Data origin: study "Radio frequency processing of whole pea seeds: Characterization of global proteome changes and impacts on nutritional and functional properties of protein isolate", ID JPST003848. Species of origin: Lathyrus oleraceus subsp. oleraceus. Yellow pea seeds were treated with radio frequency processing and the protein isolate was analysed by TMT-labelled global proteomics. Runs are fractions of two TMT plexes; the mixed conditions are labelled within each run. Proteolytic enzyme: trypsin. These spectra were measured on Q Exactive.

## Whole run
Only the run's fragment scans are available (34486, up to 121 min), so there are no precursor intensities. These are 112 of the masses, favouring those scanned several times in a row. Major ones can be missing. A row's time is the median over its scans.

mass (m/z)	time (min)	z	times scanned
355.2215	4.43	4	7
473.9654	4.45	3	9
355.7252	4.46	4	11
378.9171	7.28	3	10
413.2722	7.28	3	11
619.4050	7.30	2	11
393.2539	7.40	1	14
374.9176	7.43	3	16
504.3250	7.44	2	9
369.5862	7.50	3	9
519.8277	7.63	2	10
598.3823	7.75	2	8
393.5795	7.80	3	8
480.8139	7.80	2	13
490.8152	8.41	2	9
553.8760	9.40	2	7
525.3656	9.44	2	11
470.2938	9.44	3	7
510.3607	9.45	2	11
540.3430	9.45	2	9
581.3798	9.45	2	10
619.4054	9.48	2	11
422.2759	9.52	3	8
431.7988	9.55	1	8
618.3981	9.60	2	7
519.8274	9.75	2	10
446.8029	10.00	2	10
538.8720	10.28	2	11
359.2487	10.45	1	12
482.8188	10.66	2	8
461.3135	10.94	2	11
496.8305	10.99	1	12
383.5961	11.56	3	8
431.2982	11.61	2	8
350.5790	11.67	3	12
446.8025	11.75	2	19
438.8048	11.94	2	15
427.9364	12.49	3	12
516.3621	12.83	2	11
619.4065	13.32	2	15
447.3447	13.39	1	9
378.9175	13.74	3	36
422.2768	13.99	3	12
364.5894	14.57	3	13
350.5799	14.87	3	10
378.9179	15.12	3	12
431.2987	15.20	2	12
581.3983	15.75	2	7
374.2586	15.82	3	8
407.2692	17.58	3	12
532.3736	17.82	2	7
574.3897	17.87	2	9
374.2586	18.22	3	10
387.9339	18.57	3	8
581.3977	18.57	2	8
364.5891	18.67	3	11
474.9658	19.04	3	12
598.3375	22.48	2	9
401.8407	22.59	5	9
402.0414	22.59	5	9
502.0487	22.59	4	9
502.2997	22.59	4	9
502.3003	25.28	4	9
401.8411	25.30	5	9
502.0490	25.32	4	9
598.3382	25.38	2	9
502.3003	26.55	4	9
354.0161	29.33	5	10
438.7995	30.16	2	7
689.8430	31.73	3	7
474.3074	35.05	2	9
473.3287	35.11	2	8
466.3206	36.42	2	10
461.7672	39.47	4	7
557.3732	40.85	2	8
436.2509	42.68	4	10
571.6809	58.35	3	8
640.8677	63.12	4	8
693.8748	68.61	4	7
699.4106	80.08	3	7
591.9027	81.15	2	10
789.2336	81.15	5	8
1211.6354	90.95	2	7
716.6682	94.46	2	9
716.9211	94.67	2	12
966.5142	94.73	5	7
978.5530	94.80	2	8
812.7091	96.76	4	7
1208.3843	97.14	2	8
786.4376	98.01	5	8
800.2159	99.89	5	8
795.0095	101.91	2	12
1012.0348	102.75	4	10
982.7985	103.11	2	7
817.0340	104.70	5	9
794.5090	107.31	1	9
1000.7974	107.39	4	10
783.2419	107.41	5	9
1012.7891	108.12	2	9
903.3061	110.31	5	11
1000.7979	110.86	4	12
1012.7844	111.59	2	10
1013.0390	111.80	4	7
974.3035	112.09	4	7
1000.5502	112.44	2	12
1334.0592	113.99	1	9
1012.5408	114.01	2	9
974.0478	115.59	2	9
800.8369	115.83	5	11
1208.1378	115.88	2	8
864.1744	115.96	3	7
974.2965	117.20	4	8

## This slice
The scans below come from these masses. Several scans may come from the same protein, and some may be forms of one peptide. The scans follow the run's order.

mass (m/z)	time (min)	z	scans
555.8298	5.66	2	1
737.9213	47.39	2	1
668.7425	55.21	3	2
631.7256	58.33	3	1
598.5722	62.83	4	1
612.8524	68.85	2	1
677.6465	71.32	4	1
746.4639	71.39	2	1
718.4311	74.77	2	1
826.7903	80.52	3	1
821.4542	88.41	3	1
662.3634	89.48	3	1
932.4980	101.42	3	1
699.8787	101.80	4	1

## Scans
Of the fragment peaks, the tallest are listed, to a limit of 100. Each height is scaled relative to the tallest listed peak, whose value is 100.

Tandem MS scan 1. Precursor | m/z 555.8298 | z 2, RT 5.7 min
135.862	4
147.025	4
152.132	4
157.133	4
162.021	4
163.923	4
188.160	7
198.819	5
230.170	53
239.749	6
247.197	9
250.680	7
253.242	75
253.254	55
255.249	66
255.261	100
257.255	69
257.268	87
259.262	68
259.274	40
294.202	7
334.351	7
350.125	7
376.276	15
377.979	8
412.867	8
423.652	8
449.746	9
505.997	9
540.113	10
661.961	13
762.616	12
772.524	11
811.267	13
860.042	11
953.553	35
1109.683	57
Matched peaks: none
Putative IDs: no confident match

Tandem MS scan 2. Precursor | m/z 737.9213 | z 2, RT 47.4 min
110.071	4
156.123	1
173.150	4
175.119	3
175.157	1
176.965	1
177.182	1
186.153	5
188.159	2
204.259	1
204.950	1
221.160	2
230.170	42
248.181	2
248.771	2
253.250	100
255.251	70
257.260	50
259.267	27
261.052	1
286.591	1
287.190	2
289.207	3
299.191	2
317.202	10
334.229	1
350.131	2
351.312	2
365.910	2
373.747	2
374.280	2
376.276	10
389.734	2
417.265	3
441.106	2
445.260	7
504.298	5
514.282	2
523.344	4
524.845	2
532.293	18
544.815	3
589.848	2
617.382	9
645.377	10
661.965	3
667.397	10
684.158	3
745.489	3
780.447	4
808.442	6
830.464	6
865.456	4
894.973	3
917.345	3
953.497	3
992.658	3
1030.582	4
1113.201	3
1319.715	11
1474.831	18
Matched peaks: 376.276: y1 +K(tmt) | 523.344: y2 +F | 667.397: y4 +GS | 830.464: y5 +Y | 1030.582: y7 +SL | 317.202: b1 +(tmt)-S | 445.260: b2 +Q | 532.293: b3 +S | 645.377: b4 +L | 808.442: b5 +Y | 865.456: b6 +G | 514.282: b3-H2O | 289.207: a1 | 417.265: a2 | 504.298: a3 | 617.382: a4 | 780.447: a5 | 1474.831: precursor | 230.170: cleaved tag
Putative IDs:
- (tmt)-SQSLYGSFK(tmt) - firm, 99%
Source protein: Insulin-degrading enzyme-like 1 (KIW84_032490, A0A9D4XV03)

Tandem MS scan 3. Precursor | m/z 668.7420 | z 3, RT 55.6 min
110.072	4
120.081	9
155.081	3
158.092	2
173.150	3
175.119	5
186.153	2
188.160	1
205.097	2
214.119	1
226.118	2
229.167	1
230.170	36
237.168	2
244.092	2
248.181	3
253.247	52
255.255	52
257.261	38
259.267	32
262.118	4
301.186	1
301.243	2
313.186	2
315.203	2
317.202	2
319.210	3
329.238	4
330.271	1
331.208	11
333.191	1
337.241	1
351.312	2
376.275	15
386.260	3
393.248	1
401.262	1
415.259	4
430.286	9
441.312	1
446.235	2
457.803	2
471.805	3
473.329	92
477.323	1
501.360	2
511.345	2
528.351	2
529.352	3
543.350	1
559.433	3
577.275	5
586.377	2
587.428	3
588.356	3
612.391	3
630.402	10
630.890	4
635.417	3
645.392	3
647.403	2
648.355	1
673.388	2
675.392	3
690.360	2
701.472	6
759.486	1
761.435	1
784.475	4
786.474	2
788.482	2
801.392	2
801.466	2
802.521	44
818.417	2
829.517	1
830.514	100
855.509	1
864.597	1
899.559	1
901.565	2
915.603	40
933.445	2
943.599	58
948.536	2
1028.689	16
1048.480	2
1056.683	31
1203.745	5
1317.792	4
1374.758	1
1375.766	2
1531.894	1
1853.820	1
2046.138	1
Matched peaks: 376.275: y1 +K(tmt) | 473.329: y2 +P | 237.168: y2 2+ | 588.356: y3 +D | 801.466: y6 +GGV | 948.536: y7 +F | 587.428: b1 +(tmt)-K(tmt) | 701.472: b3 +GG | 830.514: b4 +E | 943.599: b5 +L | 1056.683: b6 +I | 1203.745: b7 +F | 630.890: b8 2+ +G | 1317.792: b9 +G | 1531.894: b11 +VD | 559.433: a1 | 802.521: a4 | 915.603: a5 | 1028.689: a6 | 205.097: internal-FG | 214.119: internal-GGV | 244.092: internal-GGE | 262.118: internal-FGG | 120.081: Imm-F | 230.170: cleaved tag
Putative IDs:
- (tmt)-K(tmt)GGELIFGGVDPK(tmt) - firm, 99%
Source protein: Aspartic proteinase (KIW84_030721, A0A9D4XQI1)
Probable second peptide in the scan: (tmt)-VTVTPGATDDQIMDGVR (3+), giving 175.119: y1 | 331.208: y3 | 430.286: b2 | 446.235: y4 | 529.352: b3 | 577.275: y5 | 630.402: b4 | 690.360: y6 | 784.475: b6 | 818.417: y7 | 855.509: b7 | 933.445: y8 | 1048.480: y9

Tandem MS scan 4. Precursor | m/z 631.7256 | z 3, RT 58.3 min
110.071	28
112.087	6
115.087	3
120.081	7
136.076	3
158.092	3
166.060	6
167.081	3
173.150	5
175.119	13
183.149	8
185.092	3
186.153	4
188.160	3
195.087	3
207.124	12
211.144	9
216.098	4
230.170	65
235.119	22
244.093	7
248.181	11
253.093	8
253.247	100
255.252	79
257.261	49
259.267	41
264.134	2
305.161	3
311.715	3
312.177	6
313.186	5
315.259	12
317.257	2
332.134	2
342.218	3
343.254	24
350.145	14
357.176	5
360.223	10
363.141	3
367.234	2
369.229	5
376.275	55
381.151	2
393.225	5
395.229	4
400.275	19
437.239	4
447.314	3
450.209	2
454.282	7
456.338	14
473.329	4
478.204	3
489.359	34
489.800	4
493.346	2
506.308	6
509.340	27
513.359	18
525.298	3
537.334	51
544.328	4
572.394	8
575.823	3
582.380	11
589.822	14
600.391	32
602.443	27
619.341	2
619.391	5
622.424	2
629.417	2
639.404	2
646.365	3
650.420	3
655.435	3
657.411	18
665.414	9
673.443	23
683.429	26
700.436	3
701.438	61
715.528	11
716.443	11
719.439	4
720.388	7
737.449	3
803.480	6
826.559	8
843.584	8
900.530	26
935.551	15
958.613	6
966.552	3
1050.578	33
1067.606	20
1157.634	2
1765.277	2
Matched peaks: 376.275: y1 +K(tmt) | 489.359: y2 +I | 602.443: y3 +L | 715.528: y4 +L | 843.584: y5 +Q | 958.613: y6 +D | 343.254: b1 +(tmt)-L | 456.338: b2 +L | 513.359: b3 +G | 600.391: b4 +S | 701.438: b5 +T | 935.551: b7 +PH | 1050.578: b8 +D | 589.822: b9 2+ +Q | 646.365: b10 2+ +L | 826.559: y5-NH3 | 582.380: b4-H2O | 683.429: b5-H2O | 315.259: a1 | 572.394: a4 | 673.443: a5 | 350.145: internal-PHD | 357.176: internal-DQL | 381.151: internal-HDQ | 478.204: internal-PHDQ | 110.071: Imm-H | 230.170: cleaved tag
Putative IDs:
- (tmt)-LLGSTPHDQLLIK(tmt) - firm, 99%
Source protein: DUF7865 domain-containing protein (KIW84_015443, A0A9D5H0N0)
Probable second peptide in the scan: (tmt)-LGHISQEPSPLIAFR (3+), giving 175.119: y1 | 393.225: y3 | 400.275: b2 | 506.308: y4 | 537.334: b3 | 619.391: y5 | 650.420: b4 | 716.443: y6 | 737.449: b5 | 803.480: y7 | 900.530: y8 | 1157.634: y10

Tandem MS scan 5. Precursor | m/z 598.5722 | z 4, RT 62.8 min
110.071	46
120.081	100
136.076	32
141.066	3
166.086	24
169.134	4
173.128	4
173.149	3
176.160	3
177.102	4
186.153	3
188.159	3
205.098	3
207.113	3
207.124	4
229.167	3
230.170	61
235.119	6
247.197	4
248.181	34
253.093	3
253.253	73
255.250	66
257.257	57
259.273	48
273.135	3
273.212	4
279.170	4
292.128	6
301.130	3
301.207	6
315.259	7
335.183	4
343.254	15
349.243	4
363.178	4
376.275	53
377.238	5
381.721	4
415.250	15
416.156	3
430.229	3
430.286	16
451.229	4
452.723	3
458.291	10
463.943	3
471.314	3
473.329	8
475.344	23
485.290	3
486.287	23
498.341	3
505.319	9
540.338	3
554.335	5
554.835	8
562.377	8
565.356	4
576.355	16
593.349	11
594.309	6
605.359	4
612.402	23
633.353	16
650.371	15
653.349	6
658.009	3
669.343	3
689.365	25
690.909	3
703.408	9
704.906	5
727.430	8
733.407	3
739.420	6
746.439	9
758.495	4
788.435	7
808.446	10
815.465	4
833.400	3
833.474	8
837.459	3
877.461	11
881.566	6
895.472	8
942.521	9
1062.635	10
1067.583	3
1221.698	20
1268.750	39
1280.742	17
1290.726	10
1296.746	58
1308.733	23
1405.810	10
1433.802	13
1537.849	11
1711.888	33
Matched peaks: 376.275: y1 +K(tmt) | 475.344: y2 +V | 612.402: y3 +H | 727.430: y4 +D | 942.521: y6 +SQ | 343.254: b1 +(tmt)-I | 430.286: b2 +S | 593.349: b3 +Y | 650.371: b4 +G | 808.446: b6 +TG | 895.472: b7 +S | 733.407: b5-H2O | 877.461: b7-H2O | 315.259: a1 | 565.356: a3 | 292.128: internal-SGF | 110.071: Imm-H | 120.081: Imm-F | 136.076: Imm-Y | 230.170: cleaved tag
Putative IDs:
- (tmt)-ISYGTGSISGFFSQDHVK(tmt) picked at isotope +3 - firm, 99%
Source protein: Aspartic proteinase (KIW84_030721, A0A9D4XQI1)

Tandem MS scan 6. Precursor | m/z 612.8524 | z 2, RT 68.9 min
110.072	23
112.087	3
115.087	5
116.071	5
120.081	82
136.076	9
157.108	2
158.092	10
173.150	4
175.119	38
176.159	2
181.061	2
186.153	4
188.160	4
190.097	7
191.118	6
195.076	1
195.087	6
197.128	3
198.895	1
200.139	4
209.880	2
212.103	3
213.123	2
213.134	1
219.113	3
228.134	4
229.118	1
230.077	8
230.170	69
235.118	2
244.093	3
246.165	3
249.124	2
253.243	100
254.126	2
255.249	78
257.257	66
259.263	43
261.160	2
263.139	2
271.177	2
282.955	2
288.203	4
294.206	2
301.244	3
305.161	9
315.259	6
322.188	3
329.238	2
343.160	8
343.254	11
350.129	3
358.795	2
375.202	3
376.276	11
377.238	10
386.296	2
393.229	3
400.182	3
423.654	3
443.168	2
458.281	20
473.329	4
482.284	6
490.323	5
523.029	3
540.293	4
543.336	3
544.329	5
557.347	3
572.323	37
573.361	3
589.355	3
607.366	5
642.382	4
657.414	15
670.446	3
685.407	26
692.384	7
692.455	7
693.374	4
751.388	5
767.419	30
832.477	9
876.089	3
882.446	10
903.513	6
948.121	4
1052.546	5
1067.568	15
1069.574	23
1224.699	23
Matched peaks: 175.119: y1 +R | 322.188: y2 +F | 393.229: y3 +A | 540.293: y4 +F | 767.419: y6 +NI | 882.446: y7 +D | 343.254: b1 +(tmt)-I | 458.281: b2 +D | 572.323: b3 +N | 685.407: b4 +I | 832.477: b5 +F | 903.513: b6 +A | 157.108: y1-H2O | 158.092: y1-NH3 | 305.161: y2-NH3 | 315.259: a1 | 544.329: a3 | 657.414: a4 | 1224.699: precursor | 343.160: internal-DNI | 375.202: internal-NIF | 112.087: Imm-R-NH3 | 120.081: Imm-F | 230.170: cleaved tag
Putative IDs:
- (tmt)-IDNIFAFR - firm, 99%
Source protein: Insulin-degrading enzyme-like 1 (KIW84_032490, A0A9D4XV03)

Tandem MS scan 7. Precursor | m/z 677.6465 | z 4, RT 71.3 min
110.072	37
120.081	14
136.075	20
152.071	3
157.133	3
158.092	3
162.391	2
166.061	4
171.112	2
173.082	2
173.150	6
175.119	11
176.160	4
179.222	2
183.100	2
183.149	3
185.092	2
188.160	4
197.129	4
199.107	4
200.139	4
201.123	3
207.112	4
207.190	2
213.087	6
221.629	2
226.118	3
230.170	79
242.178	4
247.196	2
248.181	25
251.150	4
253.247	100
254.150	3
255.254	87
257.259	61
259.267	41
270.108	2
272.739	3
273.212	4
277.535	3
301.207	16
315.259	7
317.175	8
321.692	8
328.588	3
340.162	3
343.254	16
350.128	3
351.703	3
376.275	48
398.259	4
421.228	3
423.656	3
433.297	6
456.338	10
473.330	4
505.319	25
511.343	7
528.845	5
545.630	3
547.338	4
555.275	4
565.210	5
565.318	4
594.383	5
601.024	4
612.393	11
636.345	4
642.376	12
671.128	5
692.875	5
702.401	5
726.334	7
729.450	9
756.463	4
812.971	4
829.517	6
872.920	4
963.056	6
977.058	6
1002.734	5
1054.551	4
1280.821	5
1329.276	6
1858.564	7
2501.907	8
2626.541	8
Matched peaks: 376.275: y1 +K(tmt) | 505.319: y2 +E | 642.376: y3 +H | 321.692: y3 2+ | 343.254: b1 +(tmt)-L | 456.338: b2 +I | 729.450: b4 +WS | 812.971: b12 2+ | 977.058: b15 2+ +ISQ | 315.259: a1 | 110.072: Imm-H | 230.170: cleaved tag
Putative IDs:
- (tmt)-LIWSVLEAERPTISQLHEK(tmt) - good, 90%
Source protein: Uncharacterized protein (KIW84_077108, A0A9D4W1K6)

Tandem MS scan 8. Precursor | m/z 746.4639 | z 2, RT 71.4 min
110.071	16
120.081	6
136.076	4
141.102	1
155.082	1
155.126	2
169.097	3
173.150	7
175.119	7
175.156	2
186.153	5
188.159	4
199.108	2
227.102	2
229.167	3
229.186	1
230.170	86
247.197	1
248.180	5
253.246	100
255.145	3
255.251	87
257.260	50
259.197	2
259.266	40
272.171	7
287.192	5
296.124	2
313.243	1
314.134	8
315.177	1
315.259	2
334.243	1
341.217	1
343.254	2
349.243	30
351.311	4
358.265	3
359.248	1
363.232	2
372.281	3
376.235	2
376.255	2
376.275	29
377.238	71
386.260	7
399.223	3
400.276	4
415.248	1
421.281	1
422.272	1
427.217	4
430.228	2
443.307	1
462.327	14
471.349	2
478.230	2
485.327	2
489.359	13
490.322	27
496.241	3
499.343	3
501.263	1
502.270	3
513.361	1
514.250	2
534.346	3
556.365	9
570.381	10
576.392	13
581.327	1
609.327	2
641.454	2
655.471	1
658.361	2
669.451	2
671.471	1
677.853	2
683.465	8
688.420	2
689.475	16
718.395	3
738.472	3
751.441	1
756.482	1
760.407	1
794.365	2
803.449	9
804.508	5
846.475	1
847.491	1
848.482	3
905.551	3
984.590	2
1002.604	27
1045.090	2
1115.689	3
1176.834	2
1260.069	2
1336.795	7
Matched peaks: 376.275: y1 +K(tmt) | 489.359: y2 +L | 576.392: y3 +S | 689.475: y4 +L | 804.508: y5 +D | 905.551: y6 +T | 1002.604: y7 +P | 1115.689: y8 +I | 377.238: b1 +(tmt)-F | 490.322: b2 +I | 688.420: b4 +PT | 803.449: b5 +D | 358.265: y1-H2O | 359.248: y1-NH3 | 471.349: y2-H2O | 671.471: y4-H2O | 984.590: y7-H2O | 349.243: a1 | 462.327: a2 | 296.124: internal-PTD-H2O | 314.134: internal-PTD | 427.217: internal-IPTD | 514.250: internal-PTDLS | 120.081: Imm-F | 230.170: cleaved tag
Putative IDs:
- (tmt)-FIPTDLSLK(tmt) - firm, 99%
Source protein: Insulin-degrading enzyme-like 1 (KIW84_032490, A0A9D4XV03)

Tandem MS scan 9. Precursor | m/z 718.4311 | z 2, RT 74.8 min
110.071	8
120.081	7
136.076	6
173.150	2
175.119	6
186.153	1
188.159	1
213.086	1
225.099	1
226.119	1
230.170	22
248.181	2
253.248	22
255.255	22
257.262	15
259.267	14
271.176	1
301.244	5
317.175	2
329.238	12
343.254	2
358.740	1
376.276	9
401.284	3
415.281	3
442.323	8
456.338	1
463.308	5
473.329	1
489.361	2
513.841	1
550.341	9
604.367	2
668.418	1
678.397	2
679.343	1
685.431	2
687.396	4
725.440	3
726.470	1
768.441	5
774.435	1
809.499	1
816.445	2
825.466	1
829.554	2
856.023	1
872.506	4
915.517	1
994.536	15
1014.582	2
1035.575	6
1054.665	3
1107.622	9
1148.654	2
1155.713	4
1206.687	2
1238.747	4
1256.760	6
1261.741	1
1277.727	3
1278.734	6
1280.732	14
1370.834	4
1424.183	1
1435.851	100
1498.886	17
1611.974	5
Matched peaks: 175.119: y1 +R | 401.284: y3 +IL | 768.441: y6 +GFY | 994.536: y8 +PE | 1107.622: y9 +L | 329.238: b1 +(tmt)-V | 442.323: b2 +L | 668.418: b4 +PE | 725.440: b5 +G | 872.506: b6 +F | 1035.575: b7 +Y | 1148.654: b8 +I | 1261.741: b9 +L | 271.176: y2-NH3 | 301.244: a1 | 1435.851: precursor | 120.081: Imm-F | 136.076: Imm-Y | 230.170: cleaved tag
Putative IDs:
- (tmt)-VLPEGFYILR - firm, 99%
Source protein: AB hydrolase-1 domain-containing protein (KIW84_072910, A0A9D4VPF1)
Probable second peptide in the scan: (tmt)-FQVPDVVVSQFSNTK(tmt) (3+), giving 376.276: y1 | 604.367: b3 | 678.397: y4 | 816.445: b5 | 825.466: y5 | 915.517: b6 | 1014.582: b7

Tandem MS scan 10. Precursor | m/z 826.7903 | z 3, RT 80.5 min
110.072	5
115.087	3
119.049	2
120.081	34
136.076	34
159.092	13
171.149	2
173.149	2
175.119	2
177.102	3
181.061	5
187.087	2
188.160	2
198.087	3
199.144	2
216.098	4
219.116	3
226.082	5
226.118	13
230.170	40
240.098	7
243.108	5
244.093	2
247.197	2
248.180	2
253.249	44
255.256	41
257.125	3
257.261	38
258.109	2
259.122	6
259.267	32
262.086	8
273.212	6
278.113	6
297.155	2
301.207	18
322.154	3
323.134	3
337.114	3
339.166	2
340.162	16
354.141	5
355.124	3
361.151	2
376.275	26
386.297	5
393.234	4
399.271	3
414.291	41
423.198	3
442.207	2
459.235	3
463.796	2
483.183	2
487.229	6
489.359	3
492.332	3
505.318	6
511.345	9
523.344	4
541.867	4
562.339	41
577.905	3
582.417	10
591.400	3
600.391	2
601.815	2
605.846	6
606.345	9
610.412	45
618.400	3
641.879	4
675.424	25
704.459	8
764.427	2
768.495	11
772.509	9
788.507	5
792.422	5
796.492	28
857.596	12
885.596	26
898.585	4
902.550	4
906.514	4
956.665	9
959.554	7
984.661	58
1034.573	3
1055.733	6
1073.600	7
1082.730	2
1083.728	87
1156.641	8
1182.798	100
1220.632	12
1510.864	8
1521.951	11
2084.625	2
Matched peaks: 376.275: y1 +K(tmt) | 505.318: y2 +E | 562.339: y3 +G | 675.424: y4 +I | 788.507: y5 +L | 902.550: y6 +N | 301.207: b1 +(tmt)-A | 414.291: b2 +L | 511.345: b3 +P | 610.412: b4 +V | 796.492: b5 +W | 959.554: b6 +Y | 1073.600: b7 +N | 1220.632: b8 +M(ox) | 1156.641: b8-CH4SO | 273.212: a1 | 386.297: a2 | 582.417: a4 | 768.495: a5 | 361.151: internal-NM(ox)V | 136.076: Imm-Y | 159.092: Imm-W | 230.170: cleaved tag
Putative IDs:
- (tmt)-ALPVWYNM(ox)VEQNLIGEK(tmt) - firm, 99%
Source protein: Aspartic proteinase (KIW84_030721, A0A9D4XQI1)

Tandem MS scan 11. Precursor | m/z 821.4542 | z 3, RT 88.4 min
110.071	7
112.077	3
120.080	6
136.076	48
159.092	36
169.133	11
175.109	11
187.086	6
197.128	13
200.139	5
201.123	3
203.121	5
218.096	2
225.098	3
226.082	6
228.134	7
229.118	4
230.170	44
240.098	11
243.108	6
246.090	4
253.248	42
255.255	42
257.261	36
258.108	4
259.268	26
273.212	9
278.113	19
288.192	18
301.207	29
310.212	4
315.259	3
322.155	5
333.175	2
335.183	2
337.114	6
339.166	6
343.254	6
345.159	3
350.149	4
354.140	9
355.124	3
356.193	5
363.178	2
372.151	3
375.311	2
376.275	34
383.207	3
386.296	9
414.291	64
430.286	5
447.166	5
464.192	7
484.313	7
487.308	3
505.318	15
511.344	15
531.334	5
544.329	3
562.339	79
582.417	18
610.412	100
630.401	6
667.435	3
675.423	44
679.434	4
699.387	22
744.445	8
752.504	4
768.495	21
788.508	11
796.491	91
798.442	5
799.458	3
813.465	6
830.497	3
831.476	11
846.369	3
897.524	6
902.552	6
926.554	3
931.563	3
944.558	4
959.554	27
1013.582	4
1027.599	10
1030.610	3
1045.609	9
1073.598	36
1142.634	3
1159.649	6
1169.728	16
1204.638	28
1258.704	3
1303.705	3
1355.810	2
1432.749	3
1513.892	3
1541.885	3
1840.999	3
Against scan 10, this peptide measures about 16.01 Da lighter. The peaks in common include scan 10's b6, b7, y1, y2, y3, y4, y5 and y6. Moved by the same mass: scan 10's b8 to 1204.638.
Matched peaks: 376.275: y1 +K(tmt) | 505.318: y2 +E | 562.339: y3 +G | 675.423: y4 +I | 788.508: y5 +L | 902.552: y6 +N | 1030.610: y7 +Q | 1159.649: y8 +E | 301.207: b1 +(tmt)-A | 414.291: b2 +L | 511.344: b3 +P | 610.412: b4 +V | 796.491: b5 +W | 959.554: b6 +Y | 1073.598: b7 +N | 1204.638: b8 +M | 1303.705: b9 +V | 1432.749: b10 +E | 487.308: y2-H2O | 544.329: y3-H2O | 1013.582: y7-NH3 | 1142.634: y8-NH3 | 273.212: a1 | 386.296: a2 | 582.417: a4 | 768.495: a5 | 931.563: a6 | 1045.609: a7 | 169.133: internal-PV-CO | 197.128: internal-PV | 200.139: internal-NL-CO | 201.123: internal-VE-CO | 218.096: internal-NM-CO | 228.134: internal-NL | 229.118: internal-VE | 240.098: internal-EQ-H2O | 243.108: internal-QN | 246.090: internal-NM | 258.108: internal-EQ | 278.113: internal-YN | 310.212: internal-LPV | 322.155: internal-WY-CO | 345.159: internal-NMV | 350.149: internal-WY | 354.140: internal-EQN-H2O | 356.193: internal-QNL | 372.151: internal-EQN | 383.207: internal-PVW | 464.192: internal-WYN | 136.076: Imm-Y | 159.092: Imm-W | 230.170: cleaved tag
Putative IDs:
- (tmt)-ALPVWYNMVEQNLIGEK(tmt) - firm, 99%
Source protein: Aspartic proteinase (KIW84_030721, A0A9D4XQI1)

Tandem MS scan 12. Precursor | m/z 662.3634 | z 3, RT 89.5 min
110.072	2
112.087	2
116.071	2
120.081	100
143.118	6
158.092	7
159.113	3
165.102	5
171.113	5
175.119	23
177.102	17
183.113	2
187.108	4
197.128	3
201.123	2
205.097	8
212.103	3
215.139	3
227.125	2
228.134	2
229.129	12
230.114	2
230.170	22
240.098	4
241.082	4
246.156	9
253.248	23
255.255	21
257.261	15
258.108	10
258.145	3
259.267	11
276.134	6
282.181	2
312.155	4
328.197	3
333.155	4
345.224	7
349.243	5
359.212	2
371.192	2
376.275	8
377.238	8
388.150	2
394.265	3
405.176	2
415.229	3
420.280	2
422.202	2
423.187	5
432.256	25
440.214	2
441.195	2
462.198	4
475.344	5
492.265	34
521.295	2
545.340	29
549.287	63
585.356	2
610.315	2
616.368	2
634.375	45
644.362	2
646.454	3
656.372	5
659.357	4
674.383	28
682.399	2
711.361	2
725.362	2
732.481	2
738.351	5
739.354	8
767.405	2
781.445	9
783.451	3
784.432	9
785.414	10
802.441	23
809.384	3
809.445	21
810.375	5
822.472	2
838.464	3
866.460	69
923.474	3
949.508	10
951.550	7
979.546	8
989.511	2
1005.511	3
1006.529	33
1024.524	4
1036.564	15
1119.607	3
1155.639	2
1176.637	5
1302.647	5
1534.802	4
Matched peaks: 175.119: y1 +R | 246.156: y2 +A | 345.224: y3 +V | 432.256: y4 +S | 545.340: y5 +I | 674.383: y6 +E | 802.441: y7 +Q | 949.508: y8 +F | 1006.529: y9 +G | 1119.607: y10 +L | 1176.637: y11 +G | 377.238: b1 +(tmt)-F | 492.265: b2 +D | 549.287: b3 +G | 809.445: b5 +IF | 866.460: b6 +G | 979.546: b7 +L | 1036.564: b8 +G | 158.092: y1-NH3 | 229.129: y2-NH3 | 328.197: y3-NH3 | 415.229: y4-NH3 | 656.372: y6-H2O | 784.432: y7-H2O | 785.414: y7-NH3 | 989.511: y9-NH3 | 644.362: b4-H2O | 349.243: a1 | 521.295: a3 | 781.445: a5 | 838.464: a6 | 951.550: a7 | 143.118: internal-GI-CO | 159.113: internal-SV-CO | 171.113: internal-GI | 177.102: internal-FG-CO | 183.113: internal-IS-H2O | 187.108: internal-SV | 201.123: internal-IS | 205.097: internal-FG | 228.134: internal-GLG | 230.114: internal-QE-CO | 240.098: internal-QE-H2O | 258.108: internal-QE | 258.145: internal-SVA | 276.134: internal-FQ | 333.155: internal-GFQ | 371.192: internal-QEI | 405.176: internal-FQE | 462.198: internal-GFQE | 112.087: Imm-R-NH3 | 120.081: Imm-F | 230.170: cleaved tag
Putative IDs:
- (tmt)-FDGIFGLGFQEISVAR - firm, 99%
Source protein: Aspartic proteinase (KIW84_030721, A0A9D4XQI1)

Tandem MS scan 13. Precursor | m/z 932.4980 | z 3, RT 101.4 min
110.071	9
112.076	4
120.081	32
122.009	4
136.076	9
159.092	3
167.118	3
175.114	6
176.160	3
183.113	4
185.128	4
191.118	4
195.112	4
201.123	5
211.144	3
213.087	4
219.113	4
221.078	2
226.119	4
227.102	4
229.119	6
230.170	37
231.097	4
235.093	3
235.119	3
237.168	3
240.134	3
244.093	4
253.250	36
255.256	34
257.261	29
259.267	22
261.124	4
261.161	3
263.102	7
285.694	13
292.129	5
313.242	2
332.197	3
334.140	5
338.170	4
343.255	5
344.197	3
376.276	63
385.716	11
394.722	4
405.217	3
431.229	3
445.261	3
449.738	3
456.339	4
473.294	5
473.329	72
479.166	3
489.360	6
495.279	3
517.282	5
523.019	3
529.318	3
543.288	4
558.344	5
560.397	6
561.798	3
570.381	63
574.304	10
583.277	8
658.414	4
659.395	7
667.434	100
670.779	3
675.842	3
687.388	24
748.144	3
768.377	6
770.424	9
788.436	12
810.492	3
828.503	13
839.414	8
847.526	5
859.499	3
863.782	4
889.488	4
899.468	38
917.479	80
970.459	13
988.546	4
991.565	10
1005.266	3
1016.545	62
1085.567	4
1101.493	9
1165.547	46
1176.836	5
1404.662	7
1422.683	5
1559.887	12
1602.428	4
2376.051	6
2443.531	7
Matched peaks: 376.276: y1 +K[+229.1629] | 473.329: y2 +P | 237.168: y2 2+ | 570.381: y3 +P | 285.694: y3 2+ | 667.434: y4 +P | 517.282: b3 +[+229.1629]-TGE | 574.304: b4 +G | 687.388: b5 +I | 788.436: b6 +T | 917.479: b7 +E | 1016.545: b8 +V | 1165.547: b9 +C[+45.9877] | 1422.683: b12 +LSG | 770.424: b6-H2O | 899.468: b7-H2O | 1404.662: b12-H2O | 659.395: a5 | 889.488: a7 | 988.546: a8 | 167.118: internal-PP-CO | 183.113: internal-LS-H2O | 185.128: internal-IA | 191.118: internal-AF-CO | 195.112: internal-PP | 201.123: internal-LS | 211.144: internal-IP | 213.087: internal-TE-H2O | 219.113: internal-AF | 229.119: internal-EV | 231.097: internal-TE | 244.093: internal-GEG | 261.161: internal-FI | 263.102: internal-FD | 292.129: internal-SGF | 332.197: internal-FIA | 334.140: internal-AFD | 479.166: internal-TEVC[+45.9877] | 120.081: Imm-F | 230.170: cleaved tag
Putative IDs:
- [+229.1629]-TGEGITEVC[+45.9877]LSGFIAFDIPPPK[+229.1629] - good, 90%
Source protein: Aspartic proteinase (KIW84_030721, A0A9D4XQI1)

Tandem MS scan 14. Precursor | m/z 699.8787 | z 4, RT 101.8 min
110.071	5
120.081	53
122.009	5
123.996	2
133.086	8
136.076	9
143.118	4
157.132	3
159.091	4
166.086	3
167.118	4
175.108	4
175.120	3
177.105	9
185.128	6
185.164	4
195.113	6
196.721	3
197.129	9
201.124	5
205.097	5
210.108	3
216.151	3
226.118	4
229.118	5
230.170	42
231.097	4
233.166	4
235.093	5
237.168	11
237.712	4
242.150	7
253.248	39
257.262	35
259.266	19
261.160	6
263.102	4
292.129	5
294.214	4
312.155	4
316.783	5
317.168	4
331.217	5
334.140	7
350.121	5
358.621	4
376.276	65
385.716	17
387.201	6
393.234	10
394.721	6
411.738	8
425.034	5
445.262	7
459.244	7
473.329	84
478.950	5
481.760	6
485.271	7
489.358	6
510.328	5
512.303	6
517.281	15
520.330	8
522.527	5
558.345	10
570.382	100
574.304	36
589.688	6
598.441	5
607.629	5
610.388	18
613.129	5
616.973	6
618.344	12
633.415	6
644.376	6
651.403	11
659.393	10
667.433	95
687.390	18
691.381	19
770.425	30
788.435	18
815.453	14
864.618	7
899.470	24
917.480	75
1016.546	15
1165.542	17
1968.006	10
Matched peaks: 376.276: y1 +K[+229.1629] | 473.329: y2 +P | 237.168: y2 2+ | 570.382: y3 +P | 667.433: y4 +P | 331.217: b1 +[+229.1629]-T | 517.281: b3 +GE | 574.304: b4 +G | 687.390: b5 +I | 788.435: b6 +T | 917.480: b7 +E | 1016.546: b8 +V | 1165.542: b9 +C[+45.9877] | 770.425: b6-H2O | 899.470: b7-H2O | 659.393: a5 | 157.132: internal-IA-CO | 167.118: internal-PP-CO | 185.128: internal-IA | 195.113: internal-PP | 201.124: internal-LS | 205.097: internal-GF | 229.118: internal-EV | 231.097: internal-TE | 233.166: internal-FI-CO | 261.160: internal-FI | 263.102: internal-FD | 292.129: internal-SGF | 334.140: internal-AFD | 350.121: internal-C[+45.9877]LS | 120.081: Imm-F | 230.170: cleaved tag
Putative IDs:
- [+229.1629]-TGEGITEVC[+45.9877]LSGFIAFDIPPPK[+229.1629] picked at isotope +1 - good, 90%
Source protein: Aspartic proteinase (KIW84_030721, A0A9D4XQI1)

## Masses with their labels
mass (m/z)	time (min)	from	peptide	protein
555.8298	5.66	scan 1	unassigned	-
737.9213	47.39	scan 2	(tmt)-SQSLYGSFK(tmt)	Insulin-degrading enzyme-like 1 (A0A9D4XV03)
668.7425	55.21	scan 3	(tmt)-K(tmt)GGELIFGGVDPK(tmt)	Aspartic proteinase (A0A9D4XQI1)
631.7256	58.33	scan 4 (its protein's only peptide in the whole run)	(tmt)-LLGSTPHDQLLIK(tmt)	DUF7865 domain-containing protein (A0A9D5H0N0) (rests on one peptide)
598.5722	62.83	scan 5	(tmt)-ISYGTGSISGFFSQDHVK(tmt) picked at isotope +3	Aspartic proteinase (A0A9D4XQI1)
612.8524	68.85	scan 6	(tmt)-IDNIFAFR	Insulin-degrading enzyme-like 1 (A0A9D4XV03)
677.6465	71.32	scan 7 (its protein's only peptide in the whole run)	(tmt)-LIWSVLEAERPTISQLHEK(tmt)	Uncharacterized protein (A0A9D4W1K6) (rests on one peptide)
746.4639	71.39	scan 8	(tmt)-FIPTDLSLK(tmt)	Insulin-degrading enzyme-like 1 (A0A9D4XV03)
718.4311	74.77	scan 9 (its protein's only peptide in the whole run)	(tmt)-VLPEGFYILR	AB hydrolase-1 domain-containing protein (A0A9D4VPF1) (rests on one peptide)
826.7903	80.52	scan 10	(tmt)-ALPVWYNM(ox)VEQNLIGEK(tmt)	Aspartic proteinase (A0A9D4XQI1)
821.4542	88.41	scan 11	(tmt)-ALPVWYNMVEQNLIGEK(tmt)	Aspartic proteinase (A0A9D4XQI1)
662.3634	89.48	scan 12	(tmt)-FDGIFGLGFQEISVAR	Aspartic proteinase (A0A9D4XQI1)
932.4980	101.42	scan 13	[+229.1629]-TGEGITEVC[+45.9877]LSGFIAFDIPPPK[+229.1629]	Aspartic proteinase (A0A9D4XQI1)
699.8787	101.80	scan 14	[+229.1629]-TGEGITEVC[+45.9877]LSGFIAFDIPPPK[+229.1629] picked at isotope +1	Aspartic proteinase (A0A9D4XQI1)

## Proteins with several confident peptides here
- Scans 2, 6 and 8: 3 peptides of Insulin-degrading enzyme-like 1 (KIW84_032490, A0A9D4XV03). These scans cover residues 486-494, 939-946 and 948-956 of its 964 residues.
- Scans 3, 5, 10, 11, 12, 13 and 14: 5 peptides of Aspartic proteinase (KIW84_030721, A0A9D4XQI1). These scans cover residues 146-163, 190-222, 236-248 and 457-478 of its 509 residues.